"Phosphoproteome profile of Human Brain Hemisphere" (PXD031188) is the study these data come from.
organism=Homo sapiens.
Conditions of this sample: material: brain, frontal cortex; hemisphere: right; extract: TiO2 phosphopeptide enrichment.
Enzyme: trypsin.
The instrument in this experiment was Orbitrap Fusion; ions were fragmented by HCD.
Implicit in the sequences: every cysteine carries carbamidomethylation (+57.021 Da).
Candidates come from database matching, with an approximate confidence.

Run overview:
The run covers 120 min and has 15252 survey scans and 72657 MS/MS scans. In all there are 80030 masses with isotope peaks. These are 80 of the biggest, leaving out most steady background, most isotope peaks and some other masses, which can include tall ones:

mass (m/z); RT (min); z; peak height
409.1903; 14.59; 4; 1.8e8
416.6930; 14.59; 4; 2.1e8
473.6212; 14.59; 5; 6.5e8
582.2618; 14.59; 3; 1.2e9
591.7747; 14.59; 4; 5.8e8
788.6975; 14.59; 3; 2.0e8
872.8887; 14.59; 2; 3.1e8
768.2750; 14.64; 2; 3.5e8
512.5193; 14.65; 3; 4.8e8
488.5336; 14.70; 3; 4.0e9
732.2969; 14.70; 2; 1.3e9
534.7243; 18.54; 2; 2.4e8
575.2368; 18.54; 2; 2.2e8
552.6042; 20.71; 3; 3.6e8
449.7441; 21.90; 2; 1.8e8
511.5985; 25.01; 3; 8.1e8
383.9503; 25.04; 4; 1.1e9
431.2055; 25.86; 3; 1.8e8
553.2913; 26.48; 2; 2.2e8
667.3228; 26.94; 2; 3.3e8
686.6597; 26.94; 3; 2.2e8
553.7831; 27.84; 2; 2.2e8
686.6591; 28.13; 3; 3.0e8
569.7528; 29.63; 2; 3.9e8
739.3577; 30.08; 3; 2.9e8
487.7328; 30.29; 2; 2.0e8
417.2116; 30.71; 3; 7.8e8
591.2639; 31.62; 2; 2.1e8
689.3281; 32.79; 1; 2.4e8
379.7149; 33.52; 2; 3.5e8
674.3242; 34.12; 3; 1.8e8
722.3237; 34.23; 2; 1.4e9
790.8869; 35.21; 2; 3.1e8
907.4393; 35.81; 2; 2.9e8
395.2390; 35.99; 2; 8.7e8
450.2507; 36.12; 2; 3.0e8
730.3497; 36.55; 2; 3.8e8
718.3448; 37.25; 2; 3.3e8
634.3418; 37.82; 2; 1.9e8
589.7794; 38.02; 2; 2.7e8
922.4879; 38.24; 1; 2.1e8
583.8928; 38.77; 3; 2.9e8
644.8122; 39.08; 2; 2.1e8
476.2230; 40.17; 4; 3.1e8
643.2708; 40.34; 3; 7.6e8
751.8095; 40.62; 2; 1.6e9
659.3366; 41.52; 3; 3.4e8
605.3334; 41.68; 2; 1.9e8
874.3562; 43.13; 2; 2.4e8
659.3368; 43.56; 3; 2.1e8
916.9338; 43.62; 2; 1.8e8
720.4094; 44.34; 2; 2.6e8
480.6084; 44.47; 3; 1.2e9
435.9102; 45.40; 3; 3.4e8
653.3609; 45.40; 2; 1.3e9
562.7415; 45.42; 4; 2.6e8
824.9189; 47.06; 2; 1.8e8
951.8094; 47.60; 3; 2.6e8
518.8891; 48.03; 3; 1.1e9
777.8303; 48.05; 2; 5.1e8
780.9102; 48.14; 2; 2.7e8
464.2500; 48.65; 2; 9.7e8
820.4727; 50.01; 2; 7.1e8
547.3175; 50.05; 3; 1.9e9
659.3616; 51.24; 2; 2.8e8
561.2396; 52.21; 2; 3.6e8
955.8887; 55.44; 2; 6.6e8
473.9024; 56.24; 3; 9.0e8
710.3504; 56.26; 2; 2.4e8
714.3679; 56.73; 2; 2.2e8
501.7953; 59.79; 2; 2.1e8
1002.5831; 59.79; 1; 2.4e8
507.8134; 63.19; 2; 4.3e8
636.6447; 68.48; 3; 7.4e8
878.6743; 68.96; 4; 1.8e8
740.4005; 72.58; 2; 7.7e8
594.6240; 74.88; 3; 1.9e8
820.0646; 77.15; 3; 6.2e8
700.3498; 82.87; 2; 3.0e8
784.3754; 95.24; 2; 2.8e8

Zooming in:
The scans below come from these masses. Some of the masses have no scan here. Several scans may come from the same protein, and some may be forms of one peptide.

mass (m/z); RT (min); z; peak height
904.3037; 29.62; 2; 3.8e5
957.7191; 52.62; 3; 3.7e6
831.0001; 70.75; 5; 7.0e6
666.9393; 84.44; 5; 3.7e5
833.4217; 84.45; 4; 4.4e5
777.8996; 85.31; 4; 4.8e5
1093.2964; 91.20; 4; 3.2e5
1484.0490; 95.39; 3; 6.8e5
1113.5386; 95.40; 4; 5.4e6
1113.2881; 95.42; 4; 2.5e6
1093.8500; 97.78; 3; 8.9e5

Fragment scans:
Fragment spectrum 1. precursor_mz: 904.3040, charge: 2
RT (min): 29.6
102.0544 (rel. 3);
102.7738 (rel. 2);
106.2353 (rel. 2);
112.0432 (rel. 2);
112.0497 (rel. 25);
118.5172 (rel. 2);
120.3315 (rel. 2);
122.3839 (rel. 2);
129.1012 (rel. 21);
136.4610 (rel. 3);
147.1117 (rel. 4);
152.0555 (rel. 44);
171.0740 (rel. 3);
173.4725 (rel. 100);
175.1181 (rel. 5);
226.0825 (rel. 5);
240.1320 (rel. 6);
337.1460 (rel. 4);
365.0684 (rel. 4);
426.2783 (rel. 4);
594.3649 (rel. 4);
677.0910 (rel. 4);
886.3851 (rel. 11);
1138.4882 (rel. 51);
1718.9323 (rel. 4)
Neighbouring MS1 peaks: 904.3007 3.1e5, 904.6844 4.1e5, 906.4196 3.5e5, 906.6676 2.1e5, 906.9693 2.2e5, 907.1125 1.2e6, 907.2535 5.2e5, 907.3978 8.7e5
Hits: none found

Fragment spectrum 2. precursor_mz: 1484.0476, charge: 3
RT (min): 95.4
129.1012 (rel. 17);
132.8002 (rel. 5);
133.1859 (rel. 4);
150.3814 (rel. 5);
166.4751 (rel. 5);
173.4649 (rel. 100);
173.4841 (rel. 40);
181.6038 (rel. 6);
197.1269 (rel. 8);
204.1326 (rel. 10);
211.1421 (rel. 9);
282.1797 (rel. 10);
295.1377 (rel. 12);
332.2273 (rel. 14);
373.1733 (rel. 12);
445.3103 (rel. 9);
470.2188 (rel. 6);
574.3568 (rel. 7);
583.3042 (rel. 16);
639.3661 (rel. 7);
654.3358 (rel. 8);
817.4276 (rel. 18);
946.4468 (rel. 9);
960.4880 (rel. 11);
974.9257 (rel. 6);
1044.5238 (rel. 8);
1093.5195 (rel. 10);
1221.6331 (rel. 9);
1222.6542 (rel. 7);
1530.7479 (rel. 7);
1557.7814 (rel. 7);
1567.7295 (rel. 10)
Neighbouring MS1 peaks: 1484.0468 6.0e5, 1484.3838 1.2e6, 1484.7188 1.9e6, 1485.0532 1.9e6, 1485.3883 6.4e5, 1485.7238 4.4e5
Hits:
1. IGSDPLAYEPKEDLPVITIDPAS(+79.97)PQS(+79.97)PESVDLVNEELKGK: low
2. IGSDPLAYEPKEDLPVITIDPAS(+79.97)PQSPES(+79.97)VDLVNEELKGK: very low
3. IGSDPLAYEPKEDLPVITIDPASPQS(+79.97)PES(+79.97)VDLVNEELKGK: very low
Annotation for the first candidate: 204.13 = y2, 332.23 = y3, 445.31 = y4, 574.36 = y5, 817.43 = y7, 373.17 = b4, 470.22 = b5, 583.30 = b6, 654.34 = b7, 946.45 = b9, 129.10 = y1-H2O, 1093.52 = y20-H3PO4^2, 282.18 = internal-PLA, 639.37 = internal-PVITID

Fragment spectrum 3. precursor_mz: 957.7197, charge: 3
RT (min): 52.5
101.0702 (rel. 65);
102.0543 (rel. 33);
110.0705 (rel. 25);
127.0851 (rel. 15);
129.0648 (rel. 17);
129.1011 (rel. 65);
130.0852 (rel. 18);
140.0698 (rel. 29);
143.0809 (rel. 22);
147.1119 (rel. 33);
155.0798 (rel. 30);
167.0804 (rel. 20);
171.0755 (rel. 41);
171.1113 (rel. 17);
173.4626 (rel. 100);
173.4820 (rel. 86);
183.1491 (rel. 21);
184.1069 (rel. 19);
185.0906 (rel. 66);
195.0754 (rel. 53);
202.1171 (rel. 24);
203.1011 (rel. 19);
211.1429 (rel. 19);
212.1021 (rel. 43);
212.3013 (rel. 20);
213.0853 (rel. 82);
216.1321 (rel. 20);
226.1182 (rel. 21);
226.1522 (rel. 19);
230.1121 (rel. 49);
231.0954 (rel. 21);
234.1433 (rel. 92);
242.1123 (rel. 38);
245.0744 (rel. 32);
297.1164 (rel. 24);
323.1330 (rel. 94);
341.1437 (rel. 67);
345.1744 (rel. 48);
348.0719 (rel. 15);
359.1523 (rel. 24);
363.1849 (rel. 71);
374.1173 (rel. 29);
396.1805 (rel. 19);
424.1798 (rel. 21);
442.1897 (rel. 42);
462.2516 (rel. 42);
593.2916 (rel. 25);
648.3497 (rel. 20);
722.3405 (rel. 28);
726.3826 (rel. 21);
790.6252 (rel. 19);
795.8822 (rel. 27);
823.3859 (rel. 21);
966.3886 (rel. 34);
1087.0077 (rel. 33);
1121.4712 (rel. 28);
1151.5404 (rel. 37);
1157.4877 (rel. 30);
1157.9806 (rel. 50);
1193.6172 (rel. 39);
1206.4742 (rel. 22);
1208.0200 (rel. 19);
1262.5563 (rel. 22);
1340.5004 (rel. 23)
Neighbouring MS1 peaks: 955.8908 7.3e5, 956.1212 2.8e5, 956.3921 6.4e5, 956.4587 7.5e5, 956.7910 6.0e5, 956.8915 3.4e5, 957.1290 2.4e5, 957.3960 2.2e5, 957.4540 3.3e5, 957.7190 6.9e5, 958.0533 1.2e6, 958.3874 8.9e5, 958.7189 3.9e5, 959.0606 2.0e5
Hits:
1. ETQTPLATHQS(+79.97)EEDEEDEEMVESK: low
2. ETQT(+79.97)PLATHQSEEDEEDEEMVESK: very low
3. ETQTPLAT(+79.97)HQSEEDEEDEEMVESK: very low
Annotation for the first candidate: 147.11 = y1, 234.14 = y2, 363.18 = y3, 462.25 = y4, 593.29 = y5, 722.34 = y6, 966.39 = y8, 1206.47 = y20^2, 231.10 = b2, 359.15 = b3, 129.10 = y1-H2O, 130.09 = y1-NH3, 216.13 = y2-H2O, 345.17 = y3-H2O, 1157.49 = y20-H3PO4^2, 213.09 = b2-H2O, 341.14 = b3-H2O, 442.19 = b4-H2O, 102.05 = a1, 203.10 = a2, 374.12 = internal-EED, 101.07 = immonium Q, 110.07 = immonium H, 1157.98 = y20-H3PO4^2 iso1

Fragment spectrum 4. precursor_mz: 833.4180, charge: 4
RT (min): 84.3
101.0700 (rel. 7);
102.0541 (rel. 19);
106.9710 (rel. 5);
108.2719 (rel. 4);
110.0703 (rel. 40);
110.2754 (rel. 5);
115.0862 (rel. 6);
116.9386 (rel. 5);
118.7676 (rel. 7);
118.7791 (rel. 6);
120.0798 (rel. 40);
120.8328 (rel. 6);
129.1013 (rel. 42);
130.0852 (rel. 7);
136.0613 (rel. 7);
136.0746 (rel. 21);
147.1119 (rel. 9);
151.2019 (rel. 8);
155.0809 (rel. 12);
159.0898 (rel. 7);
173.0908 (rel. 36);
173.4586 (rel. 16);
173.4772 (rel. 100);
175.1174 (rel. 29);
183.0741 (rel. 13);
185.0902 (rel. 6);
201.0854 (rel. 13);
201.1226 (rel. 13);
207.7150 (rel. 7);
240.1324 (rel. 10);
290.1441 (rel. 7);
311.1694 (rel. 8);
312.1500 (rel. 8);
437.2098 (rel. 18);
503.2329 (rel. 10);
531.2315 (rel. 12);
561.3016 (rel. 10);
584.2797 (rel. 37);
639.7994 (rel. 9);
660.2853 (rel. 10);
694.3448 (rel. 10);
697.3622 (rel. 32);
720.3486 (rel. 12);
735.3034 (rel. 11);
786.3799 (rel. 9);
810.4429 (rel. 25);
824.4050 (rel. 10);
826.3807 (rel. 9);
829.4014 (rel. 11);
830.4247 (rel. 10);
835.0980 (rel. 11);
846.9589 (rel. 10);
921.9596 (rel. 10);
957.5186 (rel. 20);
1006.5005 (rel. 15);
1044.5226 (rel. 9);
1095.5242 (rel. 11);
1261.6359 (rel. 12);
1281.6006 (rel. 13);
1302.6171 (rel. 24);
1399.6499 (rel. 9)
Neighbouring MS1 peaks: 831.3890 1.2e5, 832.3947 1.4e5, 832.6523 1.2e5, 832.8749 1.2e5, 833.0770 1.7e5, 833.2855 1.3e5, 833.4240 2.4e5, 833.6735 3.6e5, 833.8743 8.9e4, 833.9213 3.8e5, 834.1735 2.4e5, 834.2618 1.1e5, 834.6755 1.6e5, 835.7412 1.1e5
Hits:
1. EAPPRELTEEEKQQILHSEEFLIFFDR: high
Annotation: 175.12 = y1, 290.14 = y2, 437.21 = y3, 584.28 = y4, 697.36 = y5, 810.44 = y6, 957.52 = y7, 1302.62 = y10, 720.35 = y11^2, 201.09 = b2, 1281.60 = b11, 183.07 = b2-H2O, 824.41 = b14-H2O^2, 1006.50 = b17-NH3^2, 102.05 = a1, 173.09 = a2, 101.07 = immonium Q, 110.07 = immonium H, 120.08 = immonium F

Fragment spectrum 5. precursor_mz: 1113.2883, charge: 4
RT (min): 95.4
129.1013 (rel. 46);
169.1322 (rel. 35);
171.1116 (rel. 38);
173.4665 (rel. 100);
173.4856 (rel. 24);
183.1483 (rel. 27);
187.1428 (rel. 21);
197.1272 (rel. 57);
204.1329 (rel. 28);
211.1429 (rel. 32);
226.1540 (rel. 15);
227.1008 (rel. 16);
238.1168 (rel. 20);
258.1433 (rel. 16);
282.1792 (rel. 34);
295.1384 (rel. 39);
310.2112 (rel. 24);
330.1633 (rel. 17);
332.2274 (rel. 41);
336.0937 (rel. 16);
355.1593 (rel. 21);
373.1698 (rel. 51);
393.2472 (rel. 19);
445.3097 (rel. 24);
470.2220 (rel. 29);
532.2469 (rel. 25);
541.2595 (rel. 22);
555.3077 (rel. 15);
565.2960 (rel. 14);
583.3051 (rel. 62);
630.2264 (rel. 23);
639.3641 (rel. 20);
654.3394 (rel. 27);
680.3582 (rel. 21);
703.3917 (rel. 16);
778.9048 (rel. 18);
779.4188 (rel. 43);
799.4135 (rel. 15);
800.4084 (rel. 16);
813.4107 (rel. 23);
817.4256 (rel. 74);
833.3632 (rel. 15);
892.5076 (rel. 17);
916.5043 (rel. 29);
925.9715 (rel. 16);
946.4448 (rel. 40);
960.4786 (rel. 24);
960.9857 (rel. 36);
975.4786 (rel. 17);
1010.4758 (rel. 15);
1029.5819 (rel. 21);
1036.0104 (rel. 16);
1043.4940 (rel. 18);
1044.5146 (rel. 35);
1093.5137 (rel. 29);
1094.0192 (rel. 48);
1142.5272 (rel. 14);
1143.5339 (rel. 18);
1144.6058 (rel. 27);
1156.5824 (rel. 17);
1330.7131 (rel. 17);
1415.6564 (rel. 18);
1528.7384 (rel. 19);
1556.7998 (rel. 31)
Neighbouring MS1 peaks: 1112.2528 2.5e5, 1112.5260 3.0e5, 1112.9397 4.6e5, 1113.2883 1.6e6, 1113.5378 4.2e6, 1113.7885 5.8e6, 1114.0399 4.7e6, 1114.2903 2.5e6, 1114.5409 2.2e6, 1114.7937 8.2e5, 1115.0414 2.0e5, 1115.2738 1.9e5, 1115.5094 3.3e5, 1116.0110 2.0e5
Hits:
1. IGSDPLAYEPKEDLPVITIDPAS(+79.97)PQS(+79.97)PESVDLVNEELKGK: high
Annotation: 204.13 = y2, 332.23 = y3, 445.31 = y4, 703.39 = y6, 817.43 = y7, 916.50 = y8, 1029.58 = y9, 1144.61 = y10, 1330.71 = y12, 1556.80 = y14, 778.90 = y14^2, 171.11 = b2, 258.14 = b3, 373.17 = b4, 470.22 = b5, 583.31 = b6, 654.34 = b7, 946.44 = b9, 1043.49 = b10, 1415.66 = b13, 1528.74 = b14, 813.41 = b15^2, 129.10 = y1-H2O, 800.41 = y7-NH3, 925.97 = y17-H3PO4^2, 1093.51 = y20-H3PO4^2, 355.16 = b4-H2O, 565.30 = b6-H2O, 960.99 = b18-H2O^2, 555.31 = a6, 169.13 = internal-PV-CO, 183.15 = internal-PL-CO, 197.13 = internal-PV, 211.14 = internal-PL, 226.15 = internal-PK, 227.10 = internal-EP, 282.18 = internal-PLA, 310.21 = internal-LPV, 330.16 = internal-TID, 336.09 = internal-PAS(+79.97), 639.36 = internal-PVITID, 680.36 = internal-PKEDLP, 1094.02 = y20-H3PO4^2 iso1

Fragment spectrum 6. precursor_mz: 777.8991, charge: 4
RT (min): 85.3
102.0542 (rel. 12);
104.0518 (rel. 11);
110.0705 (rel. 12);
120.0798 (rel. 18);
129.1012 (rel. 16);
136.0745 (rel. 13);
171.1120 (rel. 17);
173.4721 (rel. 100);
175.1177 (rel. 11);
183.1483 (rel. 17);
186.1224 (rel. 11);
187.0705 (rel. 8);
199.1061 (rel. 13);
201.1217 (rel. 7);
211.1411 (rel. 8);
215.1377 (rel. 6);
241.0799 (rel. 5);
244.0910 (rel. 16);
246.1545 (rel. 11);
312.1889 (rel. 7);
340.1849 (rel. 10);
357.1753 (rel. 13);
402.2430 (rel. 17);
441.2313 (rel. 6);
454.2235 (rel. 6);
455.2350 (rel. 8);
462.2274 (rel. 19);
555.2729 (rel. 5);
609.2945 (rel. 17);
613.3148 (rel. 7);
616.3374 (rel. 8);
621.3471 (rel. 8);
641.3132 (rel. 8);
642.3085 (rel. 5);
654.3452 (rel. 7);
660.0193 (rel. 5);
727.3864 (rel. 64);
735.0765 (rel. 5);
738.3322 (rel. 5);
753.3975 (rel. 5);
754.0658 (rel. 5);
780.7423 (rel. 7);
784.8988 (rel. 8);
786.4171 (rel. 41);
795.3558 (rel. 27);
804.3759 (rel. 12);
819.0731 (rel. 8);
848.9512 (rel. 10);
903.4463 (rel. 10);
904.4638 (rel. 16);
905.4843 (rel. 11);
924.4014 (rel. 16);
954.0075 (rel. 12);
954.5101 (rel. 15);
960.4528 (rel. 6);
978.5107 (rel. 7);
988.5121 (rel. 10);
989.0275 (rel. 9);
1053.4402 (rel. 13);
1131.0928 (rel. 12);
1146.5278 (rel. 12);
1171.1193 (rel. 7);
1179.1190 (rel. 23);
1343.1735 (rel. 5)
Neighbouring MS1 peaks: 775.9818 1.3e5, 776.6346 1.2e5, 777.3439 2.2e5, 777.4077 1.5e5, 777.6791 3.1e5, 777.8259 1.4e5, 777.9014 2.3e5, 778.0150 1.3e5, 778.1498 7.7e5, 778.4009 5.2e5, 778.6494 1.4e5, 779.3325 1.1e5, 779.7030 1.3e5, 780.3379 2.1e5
Hits:
1. TPLENVPGNLS(+79.97)PIKDPDRLLQDVDINR: very high
Annotation: 175.12 = y1, 402.24 = y3, 616.34 = y5, 621.35 = y10^2, 727.39 = y12^2, 784.90 = y13^2, 848.95 = y14^2, 905.48 = y15^2, 954.01 = y16^2, 819.07 = y21^3, 199.11 = b2, 312.19 = b3, 441.23 = b4, 555.27 = b5, 654.35 = b6, 1179.12 = y21-H3PO4^2, 171.11 = a2, 753.40 = precursor-H3PO4^4, 340.18 = internal-PLE, 357.18 = internal-LEN, 454.22 = internal-PLEN, 102.05 = immonium E, 954.51 = y16^2 iso1
Likely also present: AFVHWYVGEGMEEGEFSEAR, charge 3, m/z 777.34; its peaks: 246.15 = y2, 455.24 = b4, 462.23 = y4, 609.29 = y5, 641.31 = b5, 738.33 = y6, 795.36 = y7, 804.38 = b6, 903.45 = b7, 924.40 = y8, 1053.44 = y9, 1146.53 = b10

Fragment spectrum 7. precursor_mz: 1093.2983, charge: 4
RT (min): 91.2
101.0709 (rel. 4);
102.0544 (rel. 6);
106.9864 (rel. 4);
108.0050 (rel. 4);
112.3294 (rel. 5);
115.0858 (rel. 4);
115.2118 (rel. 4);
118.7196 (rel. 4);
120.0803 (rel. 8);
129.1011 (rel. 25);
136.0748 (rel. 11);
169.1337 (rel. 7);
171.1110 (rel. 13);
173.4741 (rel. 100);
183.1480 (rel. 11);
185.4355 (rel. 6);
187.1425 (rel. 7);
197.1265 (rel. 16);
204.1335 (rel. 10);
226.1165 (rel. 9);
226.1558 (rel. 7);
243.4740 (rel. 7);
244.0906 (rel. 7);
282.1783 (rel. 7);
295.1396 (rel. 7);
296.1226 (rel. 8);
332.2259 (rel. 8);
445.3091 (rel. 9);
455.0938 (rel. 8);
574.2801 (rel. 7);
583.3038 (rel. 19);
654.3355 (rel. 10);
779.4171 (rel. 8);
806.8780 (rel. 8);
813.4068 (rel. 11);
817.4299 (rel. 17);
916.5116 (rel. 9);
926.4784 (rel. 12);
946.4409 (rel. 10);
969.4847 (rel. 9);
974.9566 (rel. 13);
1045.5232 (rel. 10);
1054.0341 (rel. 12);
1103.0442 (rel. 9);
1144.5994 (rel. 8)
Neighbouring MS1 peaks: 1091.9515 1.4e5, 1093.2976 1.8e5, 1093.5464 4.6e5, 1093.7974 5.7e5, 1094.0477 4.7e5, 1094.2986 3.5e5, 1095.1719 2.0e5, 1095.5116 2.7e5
Relative to scan 5, this peptide measures about 79.96 Da lighter. The peaks in common include scan 5's b9, b15^2, y2, y3, y4, y7, y8 and y10.
Hits:
1. IGSDPLAYEPKEDLPVITIDPASPQS(+79.97)PESVDLVNEELKGK: moderate
2. IGSDPLAYEPKEDLPVITIDPASPQSPES(+79.97)VDLVNEELKGK: very low
3. IGSDPLAYEPKEDLPVITIDPAS(+79.97)PQSPESVDLVNEELKGK: very low
Annotation for the first candidate: 204.13 = y2, 332.23 = y3, 445.31 = y4, 817.43 = y7, 916.51 = y8, 1144.60 = y10, 974.96 = y17^2, 171.11 = b2, 583.30 = b6, 654.34 = b7, 946.44 = b9, 813.41 = b15^2, 129.10 = y1-H2O, 969.48 = y18-H3PO4^2, 282.18 = internal-PLA, 574.28 = internal-PLAYE, 101.07 = immonium Q, 102.05 = immonium E, 136.07 = immonium Y

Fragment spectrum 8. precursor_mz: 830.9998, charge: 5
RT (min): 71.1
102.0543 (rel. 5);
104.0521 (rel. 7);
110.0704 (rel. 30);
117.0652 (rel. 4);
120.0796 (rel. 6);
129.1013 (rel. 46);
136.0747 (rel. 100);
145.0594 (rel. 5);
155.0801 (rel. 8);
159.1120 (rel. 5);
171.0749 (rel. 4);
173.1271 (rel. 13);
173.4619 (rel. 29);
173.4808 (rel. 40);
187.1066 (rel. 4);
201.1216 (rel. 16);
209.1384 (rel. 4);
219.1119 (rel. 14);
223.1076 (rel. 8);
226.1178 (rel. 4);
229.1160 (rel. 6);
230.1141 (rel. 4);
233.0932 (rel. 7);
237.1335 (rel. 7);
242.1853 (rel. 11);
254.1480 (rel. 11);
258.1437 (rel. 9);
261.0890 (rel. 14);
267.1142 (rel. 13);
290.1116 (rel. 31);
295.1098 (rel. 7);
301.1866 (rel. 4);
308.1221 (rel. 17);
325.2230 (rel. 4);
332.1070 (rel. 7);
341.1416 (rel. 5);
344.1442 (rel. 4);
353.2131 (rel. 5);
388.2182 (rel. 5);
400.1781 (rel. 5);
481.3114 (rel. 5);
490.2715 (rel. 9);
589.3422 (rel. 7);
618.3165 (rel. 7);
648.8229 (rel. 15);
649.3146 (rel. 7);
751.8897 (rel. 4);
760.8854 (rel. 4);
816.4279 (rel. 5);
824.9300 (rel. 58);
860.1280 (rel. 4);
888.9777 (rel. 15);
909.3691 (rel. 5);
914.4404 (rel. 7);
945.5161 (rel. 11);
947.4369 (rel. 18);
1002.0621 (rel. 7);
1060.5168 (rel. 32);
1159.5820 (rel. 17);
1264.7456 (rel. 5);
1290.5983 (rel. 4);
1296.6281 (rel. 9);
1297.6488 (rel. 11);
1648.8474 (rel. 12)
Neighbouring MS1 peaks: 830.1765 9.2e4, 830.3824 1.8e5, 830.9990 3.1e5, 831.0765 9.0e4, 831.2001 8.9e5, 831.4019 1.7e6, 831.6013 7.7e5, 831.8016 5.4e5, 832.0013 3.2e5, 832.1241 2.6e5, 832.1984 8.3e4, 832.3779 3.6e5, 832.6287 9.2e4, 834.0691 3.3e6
Hits:
1. GSYMEVEDNRS(+79.97)QVETDDLILKPGVVHVIDVDRGEEK: low
2. GSYMEVEDNRSQVET(+79.97)DDLILKPGVVHVIDVDRGEEK: very low
Annotation for the first candidate: 618.32 = y5, 947.44 = y8, 1060.52 = y9, 1159.58 = y10, 1296.63 = y11, 648.82 = y11^2, 1648.85 = y15, 824.93 = y15^2, 888.98 = y16^2, 945.52 = y17^2, 1002.06 = y18^2, 816.43 = y22^3, 145.06 = b2, 308.12 = b3, 129.10 = y1-H2O, 258.14 = y2-H2O, 290.11 = b3-H2O, 117.07 = a2, 155.08 = internal-PG, 201.12 = internal-EV-CO, 209.14 = internal-VH-CO, 229.12 = internal-EV, 233.09 = internal-ME-CO, 237.13 = internal-VH, 242.19 = internal-LK, 254.15 = internal-PGV, 261.09 = internal-ME, 267.11 = internal-YM-CO, 295.11 = internal-YM, 332.11 = internal-TDD, 344.14 = internal-VED, 353.21 = internal-PGVV, 490.27 = internal-PGVVH, 589.34 = internal-PGVVHV, 102.05 = immonium E, 104.05 = immonium M, 110.07 = immonium H, 136.07 = immonium Y

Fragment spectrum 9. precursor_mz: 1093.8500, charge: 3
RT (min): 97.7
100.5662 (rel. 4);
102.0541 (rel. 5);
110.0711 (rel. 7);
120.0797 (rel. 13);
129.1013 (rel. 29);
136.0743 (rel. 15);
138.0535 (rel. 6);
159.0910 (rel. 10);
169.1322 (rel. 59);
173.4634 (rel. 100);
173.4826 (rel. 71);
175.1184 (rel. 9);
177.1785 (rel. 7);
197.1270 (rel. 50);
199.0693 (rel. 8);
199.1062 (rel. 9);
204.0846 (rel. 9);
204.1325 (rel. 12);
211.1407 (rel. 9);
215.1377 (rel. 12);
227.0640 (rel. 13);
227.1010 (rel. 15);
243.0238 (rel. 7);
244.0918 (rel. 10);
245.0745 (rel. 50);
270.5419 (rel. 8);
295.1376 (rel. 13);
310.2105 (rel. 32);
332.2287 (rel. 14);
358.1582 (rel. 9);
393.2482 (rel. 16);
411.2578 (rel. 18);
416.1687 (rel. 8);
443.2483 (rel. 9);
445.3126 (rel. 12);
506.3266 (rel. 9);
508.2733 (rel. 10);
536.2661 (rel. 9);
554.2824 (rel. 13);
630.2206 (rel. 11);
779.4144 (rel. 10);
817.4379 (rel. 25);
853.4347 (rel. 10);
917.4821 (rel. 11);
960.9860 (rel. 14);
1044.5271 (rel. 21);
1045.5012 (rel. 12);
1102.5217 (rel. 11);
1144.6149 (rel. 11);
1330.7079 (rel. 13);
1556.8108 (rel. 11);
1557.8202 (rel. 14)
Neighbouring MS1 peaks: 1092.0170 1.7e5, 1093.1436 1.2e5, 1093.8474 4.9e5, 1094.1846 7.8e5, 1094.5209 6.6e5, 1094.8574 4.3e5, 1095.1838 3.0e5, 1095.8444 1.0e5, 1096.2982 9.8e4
Hits:
1. EDLPVIT(+79.97)IDPASPQS(+79.97)PESVDLVNEELKGK: low
2. EDLPVIT(+79.97)IDPAS(+79.97)PQSPESVDLVNEELKGK: very low
3. EDLPVITIDPAS(+79.97)PQS(+79.97)PESVDLVNEELKGK: very low
Annotation for the first candidate: 204.13 = y2, 332.23 = y3, 445.31 = y4, 817.44 = y7, 1144.61 = y10, 1330.71 = y12, 1556.81 = y14, 1102.52 = y20^2, 245.07 = b2, 358.16 = b3, 554.28 = b5, 129.10 = y1-H2O, 1045.50 = y19-NH3^2, 227.06 = b2-H2O, 536.27 = b5-H2O, 102.05 = a1, 310.21 = internal-LPV, 1557.82 = y14 iso1

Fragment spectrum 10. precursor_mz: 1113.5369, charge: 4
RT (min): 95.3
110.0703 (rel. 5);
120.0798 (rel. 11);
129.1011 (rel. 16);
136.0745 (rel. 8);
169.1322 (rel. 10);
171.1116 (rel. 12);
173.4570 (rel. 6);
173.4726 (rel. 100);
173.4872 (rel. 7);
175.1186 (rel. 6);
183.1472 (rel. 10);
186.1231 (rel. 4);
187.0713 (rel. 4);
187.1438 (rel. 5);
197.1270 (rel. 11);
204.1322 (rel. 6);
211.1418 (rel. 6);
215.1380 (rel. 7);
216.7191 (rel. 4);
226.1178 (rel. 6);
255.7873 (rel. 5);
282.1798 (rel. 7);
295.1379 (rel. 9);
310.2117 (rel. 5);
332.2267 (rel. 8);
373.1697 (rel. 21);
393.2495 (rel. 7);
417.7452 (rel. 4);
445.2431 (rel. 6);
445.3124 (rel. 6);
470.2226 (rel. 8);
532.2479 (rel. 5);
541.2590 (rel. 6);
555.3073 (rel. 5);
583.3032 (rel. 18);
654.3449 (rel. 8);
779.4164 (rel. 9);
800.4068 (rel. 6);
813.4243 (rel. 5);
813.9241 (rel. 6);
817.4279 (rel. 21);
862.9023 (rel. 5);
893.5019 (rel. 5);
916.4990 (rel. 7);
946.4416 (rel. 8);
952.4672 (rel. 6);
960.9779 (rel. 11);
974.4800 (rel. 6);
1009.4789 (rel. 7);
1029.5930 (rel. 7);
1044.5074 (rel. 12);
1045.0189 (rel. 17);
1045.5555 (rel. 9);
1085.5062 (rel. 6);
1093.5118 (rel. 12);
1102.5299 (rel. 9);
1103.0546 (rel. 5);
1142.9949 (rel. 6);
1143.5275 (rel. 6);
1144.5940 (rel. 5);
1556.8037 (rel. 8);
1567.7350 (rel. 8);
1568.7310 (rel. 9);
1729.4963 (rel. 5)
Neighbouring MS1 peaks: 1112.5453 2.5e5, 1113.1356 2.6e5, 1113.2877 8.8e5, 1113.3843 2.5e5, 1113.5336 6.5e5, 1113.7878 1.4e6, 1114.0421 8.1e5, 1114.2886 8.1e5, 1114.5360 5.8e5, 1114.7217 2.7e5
Hits:
1. IGSDPLAYEPKEDLPVITIDPAS(+79.97)PQS(+79.97)PESVDLVNEELKGK as its M+1 isotope: high
Annotation: 204.13 = y2, 332.23 = y3, 445.31 = y4, 817.43 = y7, 916.50 = y8, 1029.59 = y9, 1144.59 = y10, 1556.80 = y14, 171.11 = b2, 373.17 = b4, 470.22 = b5, 583.30 = b6, 654.34 = b7, 946.44 = b9, 129.10 = y1-H2O, 186.12 = y2-H2O, 800.41 = y7-NH3, 813.42 = y15-H3PO4^2, 1009.48 = y18-H3PO4^2, 1093.51 = y20-H3PO4^2, 960.98 = b18-H2O^2, 555.31 = a6, 282.18 = internal-PLA, 310.21 = internal-LPV, 445.24 = internal-PLAY, 136.07 = immonium Y, 813.92 = y15-H3PO4^2 iso1

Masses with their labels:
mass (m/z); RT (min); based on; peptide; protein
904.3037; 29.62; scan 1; not assigned; -
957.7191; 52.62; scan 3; ETQTPLATHQS(+79.97)EEDEEDEEMVESK (site uncertain); DYNC1I1
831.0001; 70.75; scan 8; GSYMEVEDNRS(+79.97)QVETDDLILKPGVVHVIDVDRGEEK (site uncertain); AQP4
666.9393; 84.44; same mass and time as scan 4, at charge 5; EAPPRELTEEEKQQILHSEEFLIFFDR; DYNC1I1
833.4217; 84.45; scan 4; EAPPRELTEEEKQQILHSEEFLIFFDR; DYNC1I1
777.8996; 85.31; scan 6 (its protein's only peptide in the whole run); TPLENVPGNLS(+79.97)PIKDPDRLLQDVDINR; NBEA (rests on one peptide)
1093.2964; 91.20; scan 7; IGSDPLAYEPKEDLPVITIDPASPQS(+79.97)PESVDLVNEELKGK (site uncertain); SLC9A1
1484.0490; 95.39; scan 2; IGSDPLAYEPKEDLPVITIDPAS(+79.97)PQS(+79.97)PESVDLVNEELKGK (site uncertain); SLC9A1
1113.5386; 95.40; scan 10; IGSDPLAYEPKEDLPVITIDPAS(+79.97)PQS(+79.97)PESVDLVNEELKGK as its M+1 isotope; SLC9A1
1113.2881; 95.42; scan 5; IGSDPLAYEPKEDLPVITIDPAS(+79.97)PQS(+79.97)PESVDLVNEELKGK; SLC9A1
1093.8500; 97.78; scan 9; EDLPVIT(+79.97)IDPASPQS(+79.97)PESVDLVNEELKGK (site uncertain); SLC9A1

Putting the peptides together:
- Scans 2, 5, 7, 9 and 10: 2 peptides of Sodium/hydrogen exchanger 1 (SLC9A1, P19634). These scans cover residues 701-740 of its 815 residues.
- Scans 3 and 4: 2 peptides of Cytoplasmic dynein 1 intermediate chain 1 (DYNC1I1, O14576). These scans cover residues 169-192 and 210-236 of its 645 residues.